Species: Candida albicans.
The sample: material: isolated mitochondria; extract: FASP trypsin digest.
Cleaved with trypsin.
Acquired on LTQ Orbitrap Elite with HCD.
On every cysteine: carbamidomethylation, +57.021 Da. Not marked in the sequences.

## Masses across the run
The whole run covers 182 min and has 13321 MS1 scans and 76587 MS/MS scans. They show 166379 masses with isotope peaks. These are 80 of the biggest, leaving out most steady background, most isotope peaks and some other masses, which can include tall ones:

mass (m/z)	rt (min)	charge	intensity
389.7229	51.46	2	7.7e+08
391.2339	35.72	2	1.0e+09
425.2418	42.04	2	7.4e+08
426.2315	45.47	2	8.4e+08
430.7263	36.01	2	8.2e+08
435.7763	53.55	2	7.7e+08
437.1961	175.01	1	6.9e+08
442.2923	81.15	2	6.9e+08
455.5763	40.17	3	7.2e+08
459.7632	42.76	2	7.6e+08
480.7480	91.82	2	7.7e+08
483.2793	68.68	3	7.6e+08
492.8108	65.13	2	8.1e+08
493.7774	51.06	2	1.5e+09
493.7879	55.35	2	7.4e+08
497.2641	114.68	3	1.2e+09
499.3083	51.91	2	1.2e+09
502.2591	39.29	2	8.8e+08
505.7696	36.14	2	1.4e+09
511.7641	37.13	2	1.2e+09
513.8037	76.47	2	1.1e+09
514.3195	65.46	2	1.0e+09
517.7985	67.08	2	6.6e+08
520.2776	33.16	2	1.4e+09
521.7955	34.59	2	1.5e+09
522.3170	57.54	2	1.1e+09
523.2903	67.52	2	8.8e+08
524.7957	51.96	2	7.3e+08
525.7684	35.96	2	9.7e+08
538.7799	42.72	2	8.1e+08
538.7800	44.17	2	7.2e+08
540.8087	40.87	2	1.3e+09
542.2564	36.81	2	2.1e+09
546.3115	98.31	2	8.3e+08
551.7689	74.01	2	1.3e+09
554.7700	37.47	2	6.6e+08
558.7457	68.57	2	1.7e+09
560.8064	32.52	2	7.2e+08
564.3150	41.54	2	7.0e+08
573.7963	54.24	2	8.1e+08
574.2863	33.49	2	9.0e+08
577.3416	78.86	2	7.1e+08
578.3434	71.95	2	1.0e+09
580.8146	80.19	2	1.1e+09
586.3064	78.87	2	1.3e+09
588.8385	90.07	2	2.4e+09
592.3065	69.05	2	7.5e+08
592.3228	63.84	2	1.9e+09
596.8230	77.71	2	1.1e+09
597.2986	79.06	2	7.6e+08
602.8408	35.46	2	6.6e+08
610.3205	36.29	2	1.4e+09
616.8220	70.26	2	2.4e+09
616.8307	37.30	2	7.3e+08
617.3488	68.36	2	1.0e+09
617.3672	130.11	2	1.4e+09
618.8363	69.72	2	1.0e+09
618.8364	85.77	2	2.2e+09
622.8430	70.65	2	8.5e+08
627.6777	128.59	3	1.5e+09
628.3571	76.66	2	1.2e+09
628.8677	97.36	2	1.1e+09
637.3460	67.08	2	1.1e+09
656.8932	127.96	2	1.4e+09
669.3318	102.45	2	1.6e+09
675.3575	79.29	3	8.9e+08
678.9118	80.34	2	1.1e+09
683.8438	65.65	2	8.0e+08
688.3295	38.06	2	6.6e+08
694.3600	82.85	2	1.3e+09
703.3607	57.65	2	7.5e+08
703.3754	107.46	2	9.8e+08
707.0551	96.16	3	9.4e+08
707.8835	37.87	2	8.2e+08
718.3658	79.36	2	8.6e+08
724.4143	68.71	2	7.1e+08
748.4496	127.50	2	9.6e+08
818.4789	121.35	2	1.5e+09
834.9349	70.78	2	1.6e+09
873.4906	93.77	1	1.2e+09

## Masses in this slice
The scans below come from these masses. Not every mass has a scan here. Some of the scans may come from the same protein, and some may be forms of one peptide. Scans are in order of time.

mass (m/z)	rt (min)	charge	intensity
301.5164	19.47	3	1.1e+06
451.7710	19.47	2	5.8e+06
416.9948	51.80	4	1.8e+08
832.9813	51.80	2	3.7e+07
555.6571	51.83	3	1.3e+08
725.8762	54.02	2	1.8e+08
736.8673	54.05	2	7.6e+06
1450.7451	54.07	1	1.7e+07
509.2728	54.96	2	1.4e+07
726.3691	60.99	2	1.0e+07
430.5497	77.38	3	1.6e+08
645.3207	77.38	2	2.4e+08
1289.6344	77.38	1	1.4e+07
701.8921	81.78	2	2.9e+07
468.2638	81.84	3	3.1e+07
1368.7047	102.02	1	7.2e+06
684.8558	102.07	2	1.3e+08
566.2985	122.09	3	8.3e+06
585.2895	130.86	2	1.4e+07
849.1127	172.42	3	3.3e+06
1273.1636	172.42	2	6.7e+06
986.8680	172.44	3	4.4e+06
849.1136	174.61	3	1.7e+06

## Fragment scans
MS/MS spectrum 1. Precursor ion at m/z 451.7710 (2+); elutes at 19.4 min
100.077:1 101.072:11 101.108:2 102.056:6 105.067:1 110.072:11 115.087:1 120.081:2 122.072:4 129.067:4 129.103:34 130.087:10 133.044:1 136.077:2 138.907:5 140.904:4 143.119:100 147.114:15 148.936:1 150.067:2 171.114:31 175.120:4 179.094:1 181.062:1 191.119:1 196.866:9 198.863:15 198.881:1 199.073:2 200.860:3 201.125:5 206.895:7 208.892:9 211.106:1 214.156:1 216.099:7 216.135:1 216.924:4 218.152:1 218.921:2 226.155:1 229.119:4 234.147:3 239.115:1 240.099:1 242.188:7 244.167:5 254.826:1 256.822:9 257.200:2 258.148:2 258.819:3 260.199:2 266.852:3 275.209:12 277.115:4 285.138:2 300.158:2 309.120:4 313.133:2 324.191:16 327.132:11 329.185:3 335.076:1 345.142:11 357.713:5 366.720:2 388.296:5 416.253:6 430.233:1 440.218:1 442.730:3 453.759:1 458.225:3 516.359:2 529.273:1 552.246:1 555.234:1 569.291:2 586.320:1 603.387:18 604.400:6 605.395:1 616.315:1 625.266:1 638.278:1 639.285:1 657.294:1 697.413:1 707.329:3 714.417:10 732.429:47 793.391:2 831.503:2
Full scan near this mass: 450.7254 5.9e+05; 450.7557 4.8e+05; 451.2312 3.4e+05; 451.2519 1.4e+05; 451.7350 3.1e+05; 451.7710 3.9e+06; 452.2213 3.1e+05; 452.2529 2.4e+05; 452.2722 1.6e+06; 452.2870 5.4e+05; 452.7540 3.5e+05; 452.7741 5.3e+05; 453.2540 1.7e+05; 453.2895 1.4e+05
Interpreted peaks: {"y1": 147.114, "y2": 275.209, "y3": 388.296, "y4": 516.359, "y5": 603.387, "y6": 732.429, "y6^2": 366.720, "y7": 831.503, "y7^2": 416.253, "b2": 171.114, "b3": 300.158, "y1-H2O": 129.103, "y1-NH3": 130.087, "y2-H2O": 257.200, "y6-H2O": 714.417, "y6-H2O^2": 357.713, "a2": 143.119, "int VE-CO": 201.125, "int SQ": 216.099, "int VE": 229.119, "int LK": 242.188, "int ESQ-H2O": 327.132, "int SQL": 329.185, "int ESQ": 345.142, "int ESQL": 458.225, "imm. Q": 101.072, "imm. K": 101.108, "imm. E": 102.056}
Peptide call: AVESQLKK - 0.99
From: Aspartate transaminase (AAT1, A0A1D8PHC9)

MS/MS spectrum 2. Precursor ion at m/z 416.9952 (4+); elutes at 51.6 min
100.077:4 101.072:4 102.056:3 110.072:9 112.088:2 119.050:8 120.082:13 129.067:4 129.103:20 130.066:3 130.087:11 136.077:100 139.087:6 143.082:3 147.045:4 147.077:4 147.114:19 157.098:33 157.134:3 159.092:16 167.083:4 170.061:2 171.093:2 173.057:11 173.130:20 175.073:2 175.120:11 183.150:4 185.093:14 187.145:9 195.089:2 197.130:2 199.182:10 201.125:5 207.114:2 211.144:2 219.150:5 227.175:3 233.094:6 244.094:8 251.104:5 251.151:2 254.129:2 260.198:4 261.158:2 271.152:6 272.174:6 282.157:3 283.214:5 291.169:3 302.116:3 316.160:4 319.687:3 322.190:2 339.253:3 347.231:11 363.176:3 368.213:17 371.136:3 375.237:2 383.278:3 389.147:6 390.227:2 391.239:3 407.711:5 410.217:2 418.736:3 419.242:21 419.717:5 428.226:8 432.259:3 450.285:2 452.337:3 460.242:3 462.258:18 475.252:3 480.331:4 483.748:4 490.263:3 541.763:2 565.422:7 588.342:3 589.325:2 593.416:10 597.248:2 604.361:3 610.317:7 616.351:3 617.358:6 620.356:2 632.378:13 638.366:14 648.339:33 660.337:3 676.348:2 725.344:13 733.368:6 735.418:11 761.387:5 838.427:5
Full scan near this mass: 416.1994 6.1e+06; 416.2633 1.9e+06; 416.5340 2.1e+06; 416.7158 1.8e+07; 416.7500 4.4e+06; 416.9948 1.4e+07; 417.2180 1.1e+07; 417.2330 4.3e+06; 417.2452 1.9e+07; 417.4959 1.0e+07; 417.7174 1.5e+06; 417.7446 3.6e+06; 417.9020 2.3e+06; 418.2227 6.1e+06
Interpreted peaks: {"y1": 147.114, "y3": 291.169, "y4": 428.226, "y6": 638.366, "y6^2": 319.687, "y7": 735.418, "y7^2": 368.213, "b2": 227.175, "b3": 383.278, "b4": 480.331, "b5": 593.416, "y1-H2O": 129.103, "y1-NH3": 130.087, "y4-H2O": 410.217, "y6-H2O": 620.356, "a2": 199.182, "a4": 452.337, "a5": 565.422, "imm. H": 110.072, "imm. R-NH3": 112.088, "imm. Y": 136.077}
Peptide call: LIRPIYSSPPIHGSK - 0.99
From: Aspartate transaminase (AAT1, A0A1D8PHC9)
Likely also present: YDGALDCFRK, charge 3, m/z 415.53; its peaks: y3 450.285, y4 610.317, y5 725.344, y6 838.427

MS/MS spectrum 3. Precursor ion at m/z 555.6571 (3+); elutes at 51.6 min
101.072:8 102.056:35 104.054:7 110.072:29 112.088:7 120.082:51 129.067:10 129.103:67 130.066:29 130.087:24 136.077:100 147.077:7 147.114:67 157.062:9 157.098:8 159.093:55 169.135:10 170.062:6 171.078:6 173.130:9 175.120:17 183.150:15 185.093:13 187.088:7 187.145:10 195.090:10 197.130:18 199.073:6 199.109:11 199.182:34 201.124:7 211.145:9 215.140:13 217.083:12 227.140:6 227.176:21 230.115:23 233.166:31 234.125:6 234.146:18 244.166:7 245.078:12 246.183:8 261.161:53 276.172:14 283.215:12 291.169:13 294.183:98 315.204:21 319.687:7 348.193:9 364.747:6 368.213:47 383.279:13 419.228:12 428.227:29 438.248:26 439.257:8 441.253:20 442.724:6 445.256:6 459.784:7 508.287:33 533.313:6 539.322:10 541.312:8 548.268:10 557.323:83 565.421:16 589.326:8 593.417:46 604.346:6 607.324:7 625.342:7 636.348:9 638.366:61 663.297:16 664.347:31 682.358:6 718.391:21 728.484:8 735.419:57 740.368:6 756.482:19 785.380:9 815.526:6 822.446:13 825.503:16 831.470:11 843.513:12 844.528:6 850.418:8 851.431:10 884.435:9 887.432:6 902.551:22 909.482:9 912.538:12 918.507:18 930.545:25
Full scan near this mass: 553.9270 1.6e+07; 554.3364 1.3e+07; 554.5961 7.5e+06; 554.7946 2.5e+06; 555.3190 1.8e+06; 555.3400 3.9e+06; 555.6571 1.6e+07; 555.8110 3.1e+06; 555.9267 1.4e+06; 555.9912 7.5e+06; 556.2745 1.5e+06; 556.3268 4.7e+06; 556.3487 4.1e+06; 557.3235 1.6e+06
The same neutral mass as scan 2, at another charge and at about the same time. Recurring here: scan 2's b5, y1, y3, y4, y6, y6^2, y7 and y7^2.
Interpreted peaks: {"y1": 147.114, "y2": 234.146, "y3": 291.169, "y4": 428.227, "y5": 541.312, "y6": 638.366, "y6^2": 319.687, "y7": 735.419, "y7^2": 368.213, "y8": 822.446, "y9": 909.482, "b2": 227.176, "b3": 383.279, "b5": 593.417, "b6": 756.482, "b7": 843.513, "b8": 930.545, "y1-H2O": 129.103, "y1-NH3": 130.087, "y7-NH3": 718.391, "b7-H2O": 825.503, "b8-H2O": 912.538, "a2": 199.182, "a5": 565.421, "a6": 728.484, "a8": 902.551, "int PPIH": 445.256, "imm. H": 110.072, "imm. R-NH3": 112.088, "imm. Y": 136.077}
Peptide call: LIRPIYSSPPIHGSK - 0.99
From: Aspartate transaminase (AAT1, A0A1D8PHC9)

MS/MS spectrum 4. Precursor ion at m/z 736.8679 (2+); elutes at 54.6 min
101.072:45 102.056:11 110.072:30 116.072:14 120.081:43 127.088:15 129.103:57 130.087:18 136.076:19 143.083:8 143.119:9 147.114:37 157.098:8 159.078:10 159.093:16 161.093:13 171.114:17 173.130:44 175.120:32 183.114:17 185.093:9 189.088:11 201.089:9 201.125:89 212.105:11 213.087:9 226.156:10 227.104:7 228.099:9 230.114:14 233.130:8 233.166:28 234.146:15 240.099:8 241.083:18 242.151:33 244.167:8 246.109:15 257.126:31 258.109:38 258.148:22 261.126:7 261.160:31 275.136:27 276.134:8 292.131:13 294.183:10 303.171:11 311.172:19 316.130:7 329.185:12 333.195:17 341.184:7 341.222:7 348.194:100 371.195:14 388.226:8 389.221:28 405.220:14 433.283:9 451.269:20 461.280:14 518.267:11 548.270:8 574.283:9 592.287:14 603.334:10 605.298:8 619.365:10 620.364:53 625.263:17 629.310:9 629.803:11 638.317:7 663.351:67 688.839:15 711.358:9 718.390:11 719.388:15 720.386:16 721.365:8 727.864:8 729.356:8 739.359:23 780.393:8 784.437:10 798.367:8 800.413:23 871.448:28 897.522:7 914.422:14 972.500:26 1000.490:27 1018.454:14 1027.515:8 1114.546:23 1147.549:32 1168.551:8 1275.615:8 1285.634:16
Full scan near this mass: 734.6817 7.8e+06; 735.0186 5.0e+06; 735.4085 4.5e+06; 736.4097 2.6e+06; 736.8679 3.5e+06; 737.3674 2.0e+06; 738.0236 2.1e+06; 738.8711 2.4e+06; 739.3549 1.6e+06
Interpreted peaks: {"y1": 147.114, "y2": 234.146, "y9": 914.422, "y10": 1027.515, "y11": 1114.546, "b2": 159.078, "b3": 246.109, "b12": 1168.551, "y1-H2O": 129.103, "y1-NH3": 130.087, "b3-H2O": 228.099, "b4-H2O": 341.184, "b11-NH3": 1000.490, "parent-H2O^2": 727.864}
Peptide call: TGSISIINSSGEASK plus a sodium ion in place of a proton (+21.982 Da), site not determined - 0.40
From: Aspartate transaminase (AAT1, A0A1D8PHC9), if the peptide is right

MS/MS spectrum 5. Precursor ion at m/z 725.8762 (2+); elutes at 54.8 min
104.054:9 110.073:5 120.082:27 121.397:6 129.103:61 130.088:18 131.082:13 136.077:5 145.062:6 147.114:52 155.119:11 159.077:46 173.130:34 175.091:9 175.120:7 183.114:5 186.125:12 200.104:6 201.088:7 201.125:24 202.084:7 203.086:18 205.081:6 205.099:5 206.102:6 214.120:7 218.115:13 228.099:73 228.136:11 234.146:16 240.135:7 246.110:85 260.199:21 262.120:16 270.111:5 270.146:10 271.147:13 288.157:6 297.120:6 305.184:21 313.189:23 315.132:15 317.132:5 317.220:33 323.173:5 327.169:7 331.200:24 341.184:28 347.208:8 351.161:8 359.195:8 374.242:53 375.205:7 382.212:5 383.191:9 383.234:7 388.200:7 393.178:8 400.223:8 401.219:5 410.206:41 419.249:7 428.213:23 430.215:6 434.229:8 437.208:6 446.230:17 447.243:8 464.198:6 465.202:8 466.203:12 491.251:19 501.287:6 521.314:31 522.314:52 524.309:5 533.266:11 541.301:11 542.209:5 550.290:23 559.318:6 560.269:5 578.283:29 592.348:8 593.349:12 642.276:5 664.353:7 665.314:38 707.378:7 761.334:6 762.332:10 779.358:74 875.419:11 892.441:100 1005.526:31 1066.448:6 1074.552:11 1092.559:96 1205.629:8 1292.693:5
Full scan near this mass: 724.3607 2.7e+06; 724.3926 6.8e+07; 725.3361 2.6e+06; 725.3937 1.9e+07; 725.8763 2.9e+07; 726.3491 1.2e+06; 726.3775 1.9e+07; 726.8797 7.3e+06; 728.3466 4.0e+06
Interpreted peaks: {"y1": 147.114, "y2": 234.146, "y3": 305.184, "y4": 434.229, "y5": 491.251, "y6": 578.283, "y7": 665.314, "y8": 779.358, "y9": 892.441, "y10": 1005.526, "y11": 1092.559, "b2": 159.077, "b3": 246.110, "b4": 359.195, "b5": 446.230, "b6": 559.318, "y1-H2O": 129.103, "y1-NH3": 130.088, "y3-NH3": 288.157, "y6-H2O": 560.269, "y8-NH3": 762.332, "y9-NH3": 875.419, "y11-H2O": 1074.552, "b3-H2O": 228.099, "b4-H2O": 341.184, "b5-H2O": 428.213, "b6-H2O": 541.301, "a2": 131.082, "a3": 218.115, "a4": 331.200, "int GS": 145.062, "int SI-CO": 173.130, "int SI-H2O": 183.114, "int EA": 201.088, "int SI": 201.125, "int NS": 202.084, "int IN": 228.136}
Peptide call: TGSISIINSSGEASK - 0.99
From: Aspartate transaminase (AAT1, A0A1D8PHC9)

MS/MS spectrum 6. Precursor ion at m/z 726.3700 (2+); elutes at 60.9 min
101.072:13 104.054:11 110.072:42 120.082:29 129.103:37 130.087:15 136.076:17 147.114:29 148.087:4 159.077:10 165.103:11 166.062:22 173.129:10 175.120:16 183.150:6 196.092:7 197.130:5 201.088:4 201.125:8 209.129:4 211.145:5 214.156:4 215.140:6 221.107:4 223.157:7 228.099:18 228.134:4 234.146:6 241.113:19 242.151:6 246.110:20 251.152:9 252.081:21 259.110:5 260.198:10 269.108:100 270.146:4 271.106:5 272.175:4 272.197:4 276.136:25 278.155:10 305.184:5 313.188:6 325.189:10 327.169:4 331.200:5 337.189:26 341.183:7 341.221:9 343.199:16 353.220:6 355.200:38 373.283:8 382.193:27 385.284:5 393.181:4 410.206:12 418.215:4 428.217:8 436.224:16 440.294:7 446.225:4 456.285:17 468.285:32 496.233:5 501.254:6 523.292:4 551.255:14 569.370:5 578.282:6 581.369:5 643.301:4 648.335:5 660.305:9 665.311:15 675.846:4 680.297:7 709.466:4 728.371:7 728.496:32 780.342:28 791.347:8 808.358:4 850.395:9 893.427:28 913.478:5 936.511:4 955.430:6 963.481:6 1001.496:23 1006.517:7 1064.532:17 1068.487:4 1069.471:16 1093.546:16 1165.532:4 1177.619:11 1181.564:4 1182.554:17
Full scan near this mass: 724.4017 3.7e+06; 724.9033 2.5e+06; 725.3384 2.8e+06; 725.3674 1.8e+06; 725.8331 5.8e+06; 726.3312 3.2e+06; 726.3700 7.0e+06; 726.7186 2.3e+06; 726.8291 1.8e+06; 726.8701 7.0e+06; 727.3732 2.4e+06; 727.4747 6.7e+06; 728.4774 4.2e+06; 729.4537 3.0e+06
Against scan 5, this peptide measures about 0.99 Da heavier. Recurring here: scan 5's b2, b3, b5, y1, y2, y3, y6 and y7. Moved by the same mass: that scan's y8 to 780.342, y9 to 893.427, y10 to 1006.517, y11 to 1093.546.
Interpreted peaks: {"y1": 147.114, "y2": 234.146, "y3": 305.184, "y6": 578.282, "y7": 665.311, "y8": 780.342, "y9": 893.427, "y10": 1006.517, "y11": 1093.546, "y14^2": 675.846, "b2": 159.077, "b3": 246.110, "b5": 446.225, "y1-H2O": 129.103, "y1-NH3": 130.087, "b3-H2O": 228.099, "b4-H2O": 341.183, "b5-H2O": 428.217}
Peptide call: TGSISIIN(deam)SSGEASK - 0.99
From: Aspartate transaminase (AAT1, A0A1D8PHC9)

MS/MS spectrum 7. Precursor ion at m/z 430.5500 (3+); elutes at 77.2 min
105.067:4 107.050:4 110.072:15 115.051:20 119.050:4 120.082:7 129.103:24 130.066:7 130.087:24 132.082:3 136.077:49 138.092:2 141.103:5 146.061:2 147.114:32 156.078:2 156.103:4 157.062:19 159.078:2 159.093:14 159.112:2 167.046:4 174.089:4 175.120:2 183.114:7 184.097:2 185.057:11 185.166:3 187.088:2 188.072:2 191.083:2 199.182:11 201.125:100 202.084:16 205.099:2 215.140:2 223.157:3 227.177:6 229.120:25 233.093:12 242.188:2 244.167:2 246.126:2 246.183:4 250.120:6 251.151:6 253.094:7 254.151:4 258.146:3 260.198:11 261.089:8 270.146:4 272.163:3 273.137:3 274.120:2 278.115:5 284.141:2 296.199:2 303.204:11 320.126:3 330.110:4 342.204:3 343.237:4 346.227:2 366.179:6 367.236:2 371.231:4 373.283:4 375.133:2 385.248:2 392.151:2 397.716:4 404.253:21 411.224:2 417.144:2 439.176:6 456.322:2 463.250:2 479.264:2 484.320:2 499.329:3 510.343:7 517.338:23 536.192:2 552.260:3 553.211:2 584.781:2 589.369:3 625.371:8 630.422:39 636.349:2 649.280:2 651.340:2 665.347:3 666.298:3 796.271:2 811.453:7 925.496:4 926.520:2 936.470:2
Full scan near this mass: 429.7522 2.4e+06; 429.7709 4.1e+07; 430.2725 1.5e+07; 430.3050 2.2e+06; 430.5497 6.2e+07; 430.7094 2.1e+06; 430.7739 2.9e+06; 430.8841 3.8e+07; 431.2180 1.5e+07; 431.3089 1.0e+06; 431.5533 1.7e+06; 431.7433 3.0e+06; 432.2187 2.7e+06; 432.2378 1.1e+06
Interpreted peaks: {"y1": 147.114, "y2": 260.198, "y3": 373.283, "y4": 510.343, "y5": 625.371, "y6": 811.453, "y7": 925.496, "y7^2": 463.250, "b2": 202.084, "y1-H2O": 129.103, "y1-NH3": 130.087, "y2-H2O": 242.188, "y6-NH3^2": 397.716, "b2-NH3": 185.057, "a2": 174.089, "int DHL": 366.179, "int WDH": 439.176, "int DHLL": 479.264, "int WDHL": 552.260, "imm. H": 110.072, "imm. Y": 136.077, "imm. W": 159.093}
Peptide call: SNYNWDHLLK - 0.99
From: Aspartate transaminase (AAT1, A0A1D8PHC9)

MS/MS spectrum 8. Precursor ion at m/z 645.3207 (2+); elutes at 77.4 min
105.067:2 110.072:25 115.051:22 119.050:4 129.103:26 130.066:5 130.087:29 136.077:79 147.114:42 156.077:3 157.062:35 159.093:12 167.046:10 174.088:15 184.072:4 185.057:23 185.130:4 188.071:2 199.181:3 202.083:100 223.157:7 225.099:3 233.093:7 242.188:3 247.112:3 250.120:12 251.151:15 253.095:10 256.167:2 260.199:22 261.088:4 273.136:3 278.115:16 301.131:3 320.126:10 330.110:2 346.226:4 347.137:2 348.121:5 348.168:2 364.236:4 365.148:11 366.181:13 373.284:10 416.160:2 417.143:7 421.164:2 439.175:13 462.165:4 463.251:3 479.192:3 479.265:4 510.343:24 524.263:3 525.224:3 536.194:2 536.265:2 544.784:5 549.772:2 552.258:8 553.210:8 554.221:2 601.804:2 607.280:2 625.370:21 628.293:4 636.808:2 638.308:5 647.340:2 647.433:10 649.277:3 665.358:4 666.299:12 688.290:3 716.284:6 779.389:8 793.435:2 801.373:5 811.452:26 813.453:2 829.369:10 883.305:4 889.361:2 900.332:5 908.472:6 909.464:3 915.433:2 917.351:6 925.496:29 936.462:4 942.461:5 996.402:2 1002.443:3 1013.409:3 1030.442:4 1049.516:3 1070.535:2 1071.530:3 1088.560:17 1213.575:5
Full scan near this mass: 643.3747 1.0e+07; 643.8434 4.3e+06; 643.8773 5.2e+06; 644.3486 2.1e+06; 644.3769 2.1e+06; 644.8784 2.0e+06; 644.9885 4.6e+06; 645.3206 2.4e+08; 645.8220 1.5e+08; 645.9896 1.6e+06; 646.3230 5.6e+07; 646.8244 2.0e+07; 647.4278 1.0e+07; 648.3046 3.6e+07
Same neutral mass as scan 7, at another charge and at about the same time. Recurring here: that scan's y1, y2, y3, y4, y5, y6, y7 and y7^2.
Interpreted peaks: {"y1": 147.114, "y2": 260.199, "y3": 373.284, "y4": 510.343, "y5": 625.370, "y6": 811.452, "y7": 925.496, "y7^2": 463.251, "y8": 1088.560, "y8^2": 544.784, "y9^2": 601.804, "b2": 202.083, "b3": 365.148, "b4": 479.192, "b7": 917.351, "b8": 1030.442, "y1-H2O": 129.103, "y1-NH3": 130.087, "y2-H2O": 242.188, "y6-H2O": 793.435, "y7-NH3": 908.472, "y8-NH3": 1071.530, "y8-NH3^2": 536.265, "b2-H2O": 184.072, "b2-NH3": 185.057, "b3-H2O": 347.137, "b3-NH3": 348.121, "b4-NH3": 462.165, "b7-NH3": 900.332, "b8-NH3": 1013.409, "a2": 174.088, "a7": 889.361, "a8": 1002.443, "parent-NH3^2": 636.808, "int HL-CO": 223.157, "int DH-CO": 225.099, "int NY-CO": 250.120, "int HL": 251.151, "int DH": 253.095, "int NW-CO": 273.136, "int NY": 278.115, "int NW": 301.131, "int HLL": 364.236, "int DHL": 366.181, "int NWD": 416.160, "int WDH": 439.175, "int DHLL": 479.265, "int WDHL": 552.258, "imm. H": 110.072, "imm. Y": 136.077, "imm. W": 159.093}
Peptide call: SNYNWDHLLK - 0.99
From: Aspartate transaminase (AAT1, A0A1D8PHC9)

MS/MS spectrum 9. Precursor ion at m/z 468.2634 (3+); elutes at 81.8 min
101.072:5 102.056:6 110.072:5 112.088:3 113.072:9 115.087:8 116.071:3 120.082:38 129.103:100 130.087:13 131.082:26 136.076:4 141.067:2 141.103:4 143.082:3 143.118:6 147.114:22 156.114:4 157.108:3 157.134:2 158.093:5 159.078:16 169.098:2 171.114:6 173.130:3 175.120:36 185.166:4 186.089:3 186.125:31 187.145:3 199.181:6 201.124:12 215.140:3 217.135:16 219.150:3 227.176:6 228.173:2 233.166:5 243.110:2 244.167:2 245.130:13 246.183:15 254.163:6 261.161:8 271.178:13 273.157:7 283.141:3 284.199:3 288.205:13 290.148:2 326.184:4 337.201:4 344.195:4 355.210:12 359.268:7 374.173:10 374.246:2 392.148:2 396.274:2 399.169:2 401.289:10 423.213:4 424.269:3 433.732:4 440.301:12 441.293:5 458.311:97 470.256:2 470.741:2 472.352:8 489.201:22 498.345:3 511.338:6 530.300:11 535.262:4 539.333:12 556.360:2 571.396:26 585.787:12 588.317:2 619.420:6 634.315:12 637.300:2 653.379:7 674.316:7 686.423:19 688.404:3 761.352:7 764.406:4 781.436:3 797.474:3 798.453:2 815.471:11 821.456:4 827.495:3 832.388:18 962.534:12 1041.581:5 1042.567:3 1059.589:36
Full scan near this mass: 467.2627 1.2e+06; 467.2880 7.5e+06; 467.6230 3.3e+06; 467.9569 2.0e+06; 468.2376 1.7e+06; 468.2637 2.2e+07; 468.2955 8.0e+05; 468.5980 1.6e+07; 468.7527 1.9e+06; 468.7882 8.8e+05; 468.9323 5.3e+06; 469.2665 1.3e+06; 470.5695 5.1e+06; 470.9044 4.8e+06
Interpreted peaks: {"y1": 175.120, "y2": 288.205, "y3": 401.289, "y4": 458.311, "y5": 571.396, "y6": 686.423, "y7": 815.471, "y8": 962.534, "y9": 1059.589, "y9^2": 530.300, "b2": 159.078, "b4": 344.195, "b6": 588.317, "b8": 832.388, "y1-H2O": 157.108, "y1-NH3": 158.093, "y2-NH3": 271.178, "y4-H2O": 440.301, "y9-H2O": 1041.581, "y9-NH3": 1042.567, "b2-H2O": 141.067, "b4-H2O": 326.184, "a2": 131.082, "int IG-CO": 143.118, "int IG": 171.114, "int GK": 186.125, "int LI-CO": 199.181, "int PF-CO": 217.135, "int LI": 227.176, "int PF": 245.130, "int SGK": 273.157, "int IGL": 284.199, "int PFE": 374.173, "int FED": 392.148, "int PFED": 489.201, "imm. E": 102.056, "imm. R-NH3": 112.088, "imm. F": 120.082}
Peptide call: ASGKPFEDIGLIR - 0.99
From: Aspartate transaminase (AAT1, A0A1D8PHC9)

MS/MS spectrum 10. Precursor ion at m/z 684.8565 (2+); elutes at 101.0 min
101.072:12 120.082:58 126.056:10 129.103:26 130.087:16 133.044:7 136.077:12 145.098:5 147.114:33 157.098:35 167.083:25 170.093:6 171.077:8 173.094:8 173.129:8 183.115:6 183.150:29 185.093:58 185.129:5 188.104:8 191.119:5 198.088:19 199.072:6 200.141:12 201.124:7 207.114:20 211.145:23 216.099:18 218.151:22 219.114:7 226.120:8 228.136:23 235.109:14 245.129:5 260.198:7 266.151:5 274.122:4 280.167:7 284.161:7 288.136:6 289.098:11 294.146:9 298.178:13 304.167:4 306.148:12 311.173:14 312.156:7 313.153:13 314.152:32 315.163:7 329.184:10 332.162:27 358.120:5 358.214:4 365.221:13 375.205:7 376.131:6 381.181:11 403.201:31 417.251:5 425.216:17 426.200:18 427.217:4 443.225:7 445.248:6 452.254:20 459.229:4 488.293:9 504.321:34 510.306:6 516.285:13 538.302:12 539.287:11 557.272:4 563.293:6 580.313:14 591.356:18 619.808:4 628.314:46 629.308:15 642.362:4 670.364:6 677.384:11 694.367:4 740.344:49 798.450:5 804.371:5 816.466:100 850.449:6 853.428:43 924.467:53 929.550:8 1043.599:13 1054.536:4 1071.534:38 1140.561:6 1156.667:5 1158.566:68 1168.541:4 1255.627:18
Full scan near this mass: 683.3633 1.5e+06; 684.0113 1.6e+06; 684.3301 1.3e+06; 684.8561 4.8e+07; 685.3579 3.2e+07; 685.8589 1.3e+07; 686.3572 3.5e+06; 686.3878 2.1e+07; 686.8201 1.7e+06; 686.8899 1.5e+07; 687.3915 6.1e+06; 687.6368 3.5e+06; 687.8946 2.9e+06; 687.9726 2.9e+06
Interpreted peaks: {"y1": 147.114, "y2": 218.151, "y3": 365.221, "y4": 452.254, "y5": 580.313, "y6": 740.344, "y7": 853.428, "y7^2": 427.217, "y8": 924.467, "y9": 1071.534, "y10": 1158.566, "y11": 1255.627, "y11^2": 628.314, "b2": 211.145, "b3": 298.178, "b4": 445.248, "b5": 516.285, "y1-H2O": 129.103, "y1-NH3": 130.087, "y2-H2O": 200.141, "y2-NH3": 201.124, "y10-H2O": 1140.561, "y11-NH3^2": 619.808, "b3-H2O": 280.167, "a2": 183.150, "a4": 417.251, "a5": 488.293, "int SFA-H2O": 288.136, "int SFA": 306.148, "int PSF-H2O": 314.152, "int PSF": 332.162, "int CQS-H2O": 358.120, "int CQS": 376.131, "int PSFA": 403.201, "imm. Q": 101.072, "imm. F": 120.082, "imm. C(cam)": 133.044}
Peptide call: IPSFALCQSFAK - 0.99
From: Aspartate transaminase (AAT1, A0A1D8PHC9)

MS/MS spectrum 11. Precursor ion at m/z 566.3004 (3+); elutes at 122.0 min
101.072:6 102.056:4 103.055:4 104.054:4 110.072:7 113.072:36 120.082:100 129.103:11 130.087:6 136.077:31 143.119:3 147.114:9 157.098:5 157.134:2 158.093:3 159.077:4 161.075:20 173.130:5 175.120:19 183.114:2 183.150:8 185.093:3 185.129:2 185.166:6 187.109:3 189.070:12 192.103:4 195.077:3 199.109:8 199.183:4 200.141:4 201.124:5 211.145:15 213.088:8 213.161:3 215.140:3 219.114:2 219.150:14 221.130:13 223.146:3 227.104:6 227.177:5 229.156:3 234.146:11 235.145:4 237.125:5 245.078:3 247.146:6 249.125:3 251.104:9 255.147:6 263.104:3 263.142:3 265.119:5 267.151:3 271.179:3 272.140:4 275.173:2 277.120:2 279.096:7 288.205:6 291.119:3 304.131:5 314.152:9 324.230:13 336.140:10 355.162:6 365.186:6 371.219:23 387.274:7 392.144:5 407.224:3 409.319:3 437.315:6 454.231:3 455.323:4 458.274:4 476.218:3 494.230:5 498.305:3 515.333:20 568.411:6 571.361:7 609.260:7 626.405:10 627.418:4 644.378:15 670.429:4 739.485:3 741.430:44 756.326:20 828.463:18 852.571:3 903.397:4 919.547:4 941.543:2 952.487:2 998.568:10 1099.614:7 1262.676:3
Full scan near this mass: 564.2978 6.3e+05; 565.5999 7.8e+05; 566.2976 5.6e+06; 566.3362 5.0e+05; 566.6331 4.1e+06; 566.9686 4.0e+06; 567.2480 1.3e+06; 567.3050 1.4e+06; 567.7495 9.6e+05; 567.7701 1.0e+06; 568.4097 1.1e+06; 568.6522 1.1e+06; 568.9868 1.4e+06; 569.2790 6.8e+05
Interpreted peaks: {"y1": 175.120, "y2": 288.205, "y3": 387.274, "y4": 515.333, "y5": 644.378, "y6": 741.430, "y6^2": 371.219, "y7": 828.463, "y8": 941.543, "y9": 998.568, "y10": 1099.614, "y11": 1262.676, "b2": 189.070, "b3": 336.140, "y1-NH3": 158.093, "y2-NH3": 271.179, "y4-NH3": 498.305, "a2": 161.075, "int SP-CO": 157.098, "int TG": 159.077, "int LS-CO": 173.130, "int LS-H2O": 183.114, "int SP": 185.093, "int VI-CO": 185.166, "int PE-CO": 199.109, "int LS": 201.124, "int VI": 213.161, "int FV-CO": 219.150, "int PE": 227.104, "int VY-CO": 235.145, "int YT-CO": 237.125, "int FV": 247.146, "int VY": 263.142, "int YT": 265.119, "int PEQ": 355.162, "int PEQV": 454.231, "imm. Q": 101.072, "imm. E": 102.056, "imm. M": 104.054, "imm. F": 120.082, "imm. Y": 136.077}
Peptide call: GMFVYTGLSPEQVIR - 0.99
From: Aspartate transaminase (AAT1, A0A1D8PHC9)

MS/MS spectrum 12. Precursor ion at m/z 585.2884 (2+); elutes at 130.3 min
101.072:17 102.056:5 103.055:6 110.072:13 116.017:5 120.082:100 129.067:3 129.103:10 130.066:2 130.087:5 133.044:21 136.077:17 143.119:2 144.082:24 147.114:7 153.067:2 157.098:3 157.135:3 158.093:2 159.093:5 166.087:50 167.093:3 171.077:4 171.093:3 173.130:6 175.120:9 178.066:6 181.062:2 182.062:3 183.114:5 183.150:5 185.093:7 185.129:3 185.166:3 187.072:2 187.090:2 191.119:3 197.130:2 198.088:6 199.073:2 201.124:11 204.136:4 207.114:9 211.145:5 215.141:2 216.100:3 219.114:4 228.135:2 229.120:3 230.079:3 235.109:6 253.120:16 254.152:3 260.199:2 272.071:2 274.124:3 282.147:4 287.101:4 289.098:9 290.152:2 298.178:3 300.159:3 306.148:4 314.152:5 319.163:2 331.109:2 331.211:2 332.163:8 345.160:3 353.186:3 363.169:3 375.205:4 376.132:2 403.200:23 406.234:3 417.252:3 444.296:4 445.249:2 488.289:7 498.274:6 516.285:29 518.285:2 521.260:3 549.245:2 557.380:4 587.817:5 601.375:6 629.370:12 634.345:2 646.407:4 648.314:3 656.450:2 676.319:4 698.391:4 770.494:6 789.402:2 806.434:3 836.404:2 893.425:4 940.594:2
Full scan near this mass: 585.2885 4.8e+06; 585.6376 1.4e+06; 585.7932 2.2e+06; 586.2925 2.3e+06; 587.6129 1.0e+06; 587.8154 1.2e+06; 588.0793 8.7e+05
Against scan 10, the neutral mass is about 199.14 Da lighter. Shared peaks include scan 10's b2, b3, b4 and b5. Moved by the same mass: that scan's y3 to 166.087 (y1 here), y4 to 253.120 (y2 here).
Interpreted peaks: {"y1": 166.087, "y2": 253.120, "b2": 211.145, "b3": 298.178, "b4": 445.249, "b5": 516.285, "b6": 629.370, "b7": 789.402, "y2-H2O": 235.109, "y3-H2O": 363.169, "b5-H2O": 498.274, "a2": 183.150, "a4": 417.252, "a5": 488.289, "a6": 601.375, "int SFA": 306.148, "int PSF-H2O": 314.152, "int PSF": 332.163, "int ALC": 345.160, "int CQS": 376.132, "int PSFA": 403.200, "int PSFALC": 676.319, "imm. Q": 101.072, "imm. F": 120.082, "imm. C(cam)": 133.044}
Peptide call: IPSFALCQSF - 0.99
From: Aspartate transaminase (AAT1, A0A1D8PHC9)

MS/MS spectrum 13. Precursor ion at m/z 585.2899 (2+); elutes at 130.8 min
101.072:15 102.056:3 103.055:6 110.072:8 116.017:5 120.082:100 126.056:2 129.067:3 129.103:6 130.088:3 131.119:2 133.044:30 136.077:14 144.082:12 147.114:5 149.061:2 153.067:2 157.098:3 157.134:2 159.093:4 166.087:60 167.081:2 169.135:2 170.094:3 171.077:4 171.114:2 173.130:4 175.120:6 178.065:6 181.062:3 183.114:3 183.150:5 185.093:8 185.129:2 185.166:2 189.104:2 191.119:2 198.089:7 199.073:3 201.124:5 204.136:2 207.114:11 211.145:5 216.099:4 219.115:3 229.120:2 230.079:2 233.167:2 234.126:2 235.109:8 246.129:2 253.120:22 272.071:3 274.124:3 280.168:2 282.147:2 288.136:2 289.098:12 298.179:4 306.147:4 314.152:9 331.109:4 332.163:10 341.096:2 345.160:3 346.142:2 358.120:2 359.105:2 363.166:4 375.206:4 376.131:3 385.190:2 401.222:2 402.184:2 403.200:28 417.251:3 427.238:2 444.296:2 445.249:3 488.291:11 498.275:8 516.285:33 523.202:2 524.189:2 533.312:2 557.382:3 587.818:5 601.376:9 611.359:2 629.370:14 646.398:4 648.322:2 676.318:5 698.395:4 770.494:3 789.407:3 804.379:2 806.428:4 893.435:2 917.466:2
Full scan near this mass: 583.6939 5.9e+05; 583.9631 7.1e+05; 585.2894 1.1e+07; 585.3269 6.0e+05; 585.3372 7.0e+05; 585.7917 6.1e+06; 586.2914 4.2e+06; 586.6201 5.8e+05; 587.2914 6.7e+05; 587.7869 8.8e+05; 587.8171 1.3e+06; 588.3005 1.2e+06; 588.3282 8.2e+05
The same precursor as scan 12. Recurring here: that scan's b2, b3, b4, b5, b6, b7, y1 and y2.
Interpreted peaks: {"y1": 166.087, "y2": 253.120, "b2": 211.145, "b3": 298.179, "b4": 445.249, "b5": 516.285, "b6": 629.370, "b7": 789.407, "b8": 917.466, "y2-H2O": 235.109, "y3-H2O": 363.166, "y4-H2O": 523.202, "y4-NH3": 524.189, "b3-H2O": 280.168, "b4-H2O": 427.238, "b5-H2O": 498.275, "b6-H2O": 611.359, "a2": 183.150, "a4": 417.251, "a5": 488.291, "a6": 601.376, "int PS-CO": 157.098, "int AL-CO": 157.134, "int PS-H2O": 167.081, "int PS": 185.093, "int AL": 185.129, "int FA-CO": 191.119, "int QS-H2O": 198.089, "int QS": 216.099, "int FA": 219.115, "int LC-CO": 246.129, "int LC": 274.124, "int SFA-H2O": 288.136, "int CQ": 289.098, "int SFA": 306.147, "int PSF-H2O": 314.152, "int PSF": 332.163, "int ALC": 345.160, "int CQS-H2O": 358.120, "int CQS": 376.131, "int LCQ": 402.184, "int PSFA": 403.200, "int PSFALC": 676.318, "imm. Q": 101.072, "imm. F": 120.082, "imm. C(cam)": 133.044}
Peptide call: IPSFALCQSF - 0.99
From: Aspartate transaminase (AAT1, A0A1D8PHC9)

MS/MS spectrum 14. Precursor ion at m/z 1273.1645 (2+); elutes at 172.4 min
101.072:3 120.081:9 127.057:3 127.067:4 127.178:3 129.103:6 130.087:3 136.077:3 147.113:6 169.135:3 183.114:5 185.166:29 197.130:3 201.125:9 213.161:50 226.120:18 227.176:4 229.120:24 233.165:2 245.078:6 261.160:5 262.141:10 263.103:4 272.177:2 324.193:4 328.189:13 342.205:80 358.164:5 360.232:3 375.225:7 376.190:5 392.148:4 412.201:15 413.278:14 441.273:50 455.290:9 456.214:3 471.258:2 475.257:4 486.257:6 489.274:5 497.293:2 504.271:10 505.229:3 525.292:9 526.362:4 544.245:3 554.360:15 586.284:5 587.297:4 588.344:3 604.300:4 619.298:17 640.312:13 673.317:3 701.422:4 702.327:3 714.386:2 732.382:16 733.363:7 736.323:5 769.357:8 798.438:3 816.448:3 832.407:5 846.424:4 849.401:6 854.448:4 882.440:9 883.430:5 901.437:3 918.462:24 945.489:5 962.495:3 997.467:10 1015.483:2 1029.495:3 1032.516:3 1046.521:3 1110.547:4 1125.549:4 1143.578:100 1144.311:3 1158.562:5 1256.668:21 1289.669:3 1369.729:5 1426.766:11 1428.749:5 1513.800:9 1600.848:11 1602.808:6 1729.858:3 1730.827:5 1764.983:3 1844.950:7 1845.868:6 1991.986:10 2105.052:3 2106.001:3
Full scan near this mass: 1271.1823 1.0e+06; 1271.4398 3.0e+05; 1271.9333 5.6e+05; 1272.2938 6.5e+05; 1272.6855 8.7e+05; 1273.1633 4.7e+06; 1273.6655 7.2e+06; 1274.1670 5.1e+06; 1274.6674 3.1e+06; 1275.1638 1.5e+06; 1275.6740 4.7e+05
Interpreted peaks: {"y1": 147.113, "y2": 262.141, "y3": 375.225, "y4": 504.271, "y5": 619.298, "y6": 732.382, "y7": 918.462, "y8": 1046.521, "y9": 1143.578, "y10": 1256.668, "y11": 1369.729, "y12": 1426.766, "y13": 1513.800, "y14": 1600.848, "y15": 1729.858, "y17": 1991.986, "y18": 2105.052, "b2": 213.161, "b3": 342.205, "b4": 441.273, "b5": 554.360, "b6": 701.422, "b7": 816.448, "b8": 945.489, "b9": 1032.516, "b12": 1289.669, "y1-H2O": 129.103, "y1-NH3": 130.087, "y4-H2O": 486.257, "y7-NH3": 901.437, "y8-NH3": 1029.495, "y9-H2O": 1125.549, "b3-H2O": 324.193, "b7-H2O": 798.438, "b11-H2O": 1158.562, "a2": 185.166, "a4": 413.278, "a5": 526.362, "int VE-CO": 201.125, "int PQ": 226.120, "int LL": 227.176, "int VE": 229.120, "int IF-CO": 233.165, "int DE": 245.078, "int IF": 261.160, "int FD": 263.103, "int VEV": 328.189, "int LDE": 358.164, "int VIF": 360.232, "int IFD": 376.190, "int FDE": 392.148, "int PQW": 412.201, "int VIFD": 475.257, "int EVIF": 489.274, "int IFDE": 505.229, "int WLDE": 544.245, "int PQWLD": 640.312, "int PQWLDE": 769.357, "imm. Q": 101.072, "imm. F": 120.081}
Peptide call: IVEVIFDESSGLLPQWLDELDK - 0.99
From: Aspartate transaminase (AAT1, A0A1D8PHC9)

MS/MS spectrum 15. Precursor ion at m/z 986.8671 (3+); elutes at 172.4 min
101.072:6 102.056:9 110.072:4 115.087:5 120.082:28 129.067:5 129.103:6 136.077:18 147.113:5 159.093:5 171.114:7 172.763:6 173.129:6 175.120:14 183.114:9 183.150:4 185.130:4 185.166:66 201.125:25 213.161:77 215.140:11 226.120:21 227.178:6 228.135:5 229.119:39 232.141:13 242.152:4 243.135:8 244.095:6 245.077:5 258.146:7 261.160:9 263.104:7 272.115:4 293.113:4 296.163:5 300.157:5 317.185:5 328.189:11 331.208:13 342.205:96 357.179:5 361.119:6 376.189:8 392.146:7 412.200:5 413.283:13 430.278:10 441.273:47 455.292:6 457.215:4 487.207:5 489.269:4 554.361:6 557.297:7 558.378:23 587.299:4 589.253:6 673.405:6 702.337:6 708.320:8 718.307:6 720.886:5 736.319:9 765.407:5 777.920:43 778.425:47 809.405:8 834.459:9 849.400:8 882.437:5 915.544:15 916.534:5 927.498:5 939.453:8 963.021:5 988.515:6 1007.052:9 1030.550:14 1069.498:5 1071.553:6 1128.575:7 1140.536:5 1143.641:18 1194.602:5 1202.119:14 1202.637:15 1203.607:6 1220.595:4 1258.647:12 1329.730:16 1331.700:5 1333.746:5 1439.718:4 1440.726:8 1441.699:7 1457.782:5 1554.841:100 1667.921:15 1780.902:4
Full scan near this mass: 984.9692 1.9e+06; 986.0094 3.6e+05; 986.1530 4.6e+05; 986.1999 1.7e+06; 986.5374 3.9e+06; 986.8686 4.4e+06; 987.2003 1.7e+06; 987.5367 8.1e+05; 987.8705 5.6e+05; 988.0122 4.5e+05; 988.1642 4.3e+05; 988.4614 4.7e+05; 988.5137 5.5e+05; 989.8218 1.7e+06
Interpreted peaks: {"y1": 175.120, "y2": 232.141, "y3": 331.208, "y4": 430.278, "y5": 558.378, "y6": 673.405, "y8": 915.544, "y9": 1030.550, "y10": 1143.641, "y11": 1329.730, "y12": 1457.782, "y13": 1554.841, "y13^2": 777.920, "y14": 1667.921, "y14^2": 834.459, "y17^2": 963.021, "y20^2": 1128.575, "y21^2": 1202.119, "y22^2": 1258.647, "b2": 213.161, "b3": 342.205, "b4": 441.273, "b5": 554.361, "y12-NH3": 1440.726, "y12-NH3^2": 720.886, "b8-H2O": 927.498, "a2": 185.166, "int GL": 171.114, "int VE-CO": 201.125, "int EL-CO": 215.140, "int PQ": 226.120, "int LL": 227.178, "int VE": 229.119, "int EL": 243.135, "int DE": 245.077, "int SGL": 258.146, "int IF": 261.160, "int FD": 263.104, "int VEV": 328.189, "int IFD": 376.189, "int FDE": 392.146, "int PQW": 412.200, "int EVIF": 489.269, "imm. Q": 101.072, "imm. E": 102.056, "imm. F": 120.082, "imm. W": 159.093, "y13^2 M+1": 778.425}
Peptide call: IVEVIFDESSGLLPQWLDELDKVVGR selected as M+2 - 0.99
From: Aspartate transaminase (AAT1, A0A1D8PHC9)

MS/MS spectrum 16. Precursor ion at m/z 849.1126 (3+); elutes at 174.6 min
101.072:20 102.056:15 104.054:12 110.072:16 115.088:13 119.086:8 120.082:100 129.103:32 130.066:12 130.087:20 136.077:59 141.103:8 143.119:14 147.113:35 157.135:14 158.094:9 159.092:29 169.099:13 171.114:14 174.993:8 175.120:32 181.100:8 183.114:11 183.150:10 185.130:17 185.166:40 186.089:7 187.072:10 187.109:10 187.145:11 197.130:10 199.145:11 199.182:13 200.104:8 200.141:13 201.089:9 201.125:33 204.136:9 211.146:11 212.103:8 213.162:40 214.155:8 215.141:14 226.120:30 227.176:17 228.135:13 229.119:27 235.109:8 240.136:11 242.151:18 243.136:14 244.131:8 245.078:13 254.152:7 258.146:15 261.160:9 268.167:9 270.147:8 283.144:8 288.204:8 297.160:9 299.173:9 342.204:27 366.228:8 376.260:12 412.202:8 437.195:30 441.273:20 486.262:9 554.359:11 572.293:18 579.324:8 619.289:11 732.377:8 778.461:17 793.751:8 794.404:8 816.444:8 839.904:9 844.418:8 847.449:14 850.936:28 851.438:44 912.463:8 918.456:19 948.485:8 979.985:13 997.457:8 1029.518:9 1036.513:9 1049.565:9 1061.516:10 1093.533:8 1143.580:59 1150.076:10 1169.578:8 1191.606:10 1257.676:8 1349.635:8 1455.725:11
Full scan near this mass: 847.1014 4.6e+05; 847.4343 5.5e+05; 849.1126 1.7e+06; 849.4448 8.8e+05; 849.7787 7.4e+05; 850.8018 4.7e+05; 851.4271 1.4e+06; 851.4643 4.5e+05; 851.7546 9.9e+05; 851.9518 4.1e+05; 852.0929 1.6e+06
Same neutral mass as scan 14, in a different charge state, but 2 min later. Shared peaks include scan 14's b4, b5, b7, y1, y5, y6, y7 and y9.
Interpreted peaks: {"y1": 147.113, "y5": 619.289, "y6": 732.377, "y7": 918.456, "y9": 1143.580, "y9^2": 572.293, "b2": 213.162, "b3": 342.204, "b4": 441.273, "b5": 554.359, "b7": 816.444, "y1-H2O": 129.103, "y1-NH3": 130.087, "y2-H2O": 244.131, "y4-H2O": 486.262, "y19-H2O^2": 1093.533, "a2": 185.166, "int SGL-H2O": 240.136, "int SGL": 258.146, "int PQW": 412.202, "imm. Q": 101.072, "imm. E": 102.056, "imm. F": 120.082, "imm. W": 159.092}
Peptide call: IVEVIFDESSGLLPQWLDELDK - 0.90
From: Aspartate transaminase (AAT1, A0A1D8PHC9)

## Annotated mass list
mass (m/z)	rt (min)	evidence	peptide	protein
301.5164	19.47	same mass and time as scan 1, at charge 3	AVESQLKK	AAT1
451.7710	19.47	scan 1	AVESQLKK	AAT1
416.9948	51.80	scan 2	LIRPIYSSPPIHGSK	AAT1
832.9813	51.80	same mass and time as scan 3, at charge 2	LIRPIYSSPPIHGSK	AAT1
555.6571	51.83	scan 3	LIRPIYSSPPIHGSK	AAT1
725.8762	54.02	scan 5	TGSISIINSSGEASK	AAT1
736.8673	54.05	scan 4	TGSISIINSSGEASK with a sodium ion in place of a proton (+21.982 Da) (unlocalised) (only a guess)	AAT1, if the peptide is right
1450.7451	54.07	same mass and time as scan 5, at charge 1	TGSISIINSSGEASK	AAT1
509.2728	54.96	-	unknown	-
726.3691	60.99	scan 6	TGSISIIN(deam)SSGEASK	AAT1
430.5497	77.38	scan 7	SNYNWDHLLK	AAT1
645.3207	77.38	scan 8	SNYNWDHLLK	AAT1
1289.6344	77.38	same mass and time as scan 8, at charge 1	SNYNWDHLLK	AAT1
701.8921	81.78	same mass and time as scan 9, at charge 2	ASGKPFEDIGLIR	AAT1
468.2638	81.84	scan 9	ASGKPFEDIGLIR	AAT1
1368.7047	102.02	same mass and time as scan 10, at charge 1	IPSFALCQSFAK	AAT1
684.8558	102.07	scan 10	IPSFALCQSFAK	AAT1
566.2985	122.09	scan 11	GMFVYTGLSPEQVIR	AAT1
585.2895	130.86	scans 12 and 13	IPSFALCQSF	AAT1
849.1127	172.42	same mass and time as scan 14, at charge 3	IVEVIFDESSGLLPQWLDELDK	AAT1
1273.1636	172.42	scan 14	IVEVIFDESSGLLPQWLDELDK	AAT1
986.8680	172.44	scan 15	IVEVIFDESSGLLPQWLDELDKVVGR selected as M+2	AAT1
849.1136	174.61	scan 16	IVEVIFDESSGLLPQWLDELDK	AAT1

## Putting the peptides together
- Scans 1, 2, 3, 5, 6, 7, 8, 9, 10, 11, 12, 13, 14, 15 and 16: 10 peptides of Aspartate transaminase (AAT1, A0A1D8PHC9). These scans cover residues 252-264, 275-286, 295-358, 373-382 and 385-399 of its 437 residues. Scan 4 may belong here too.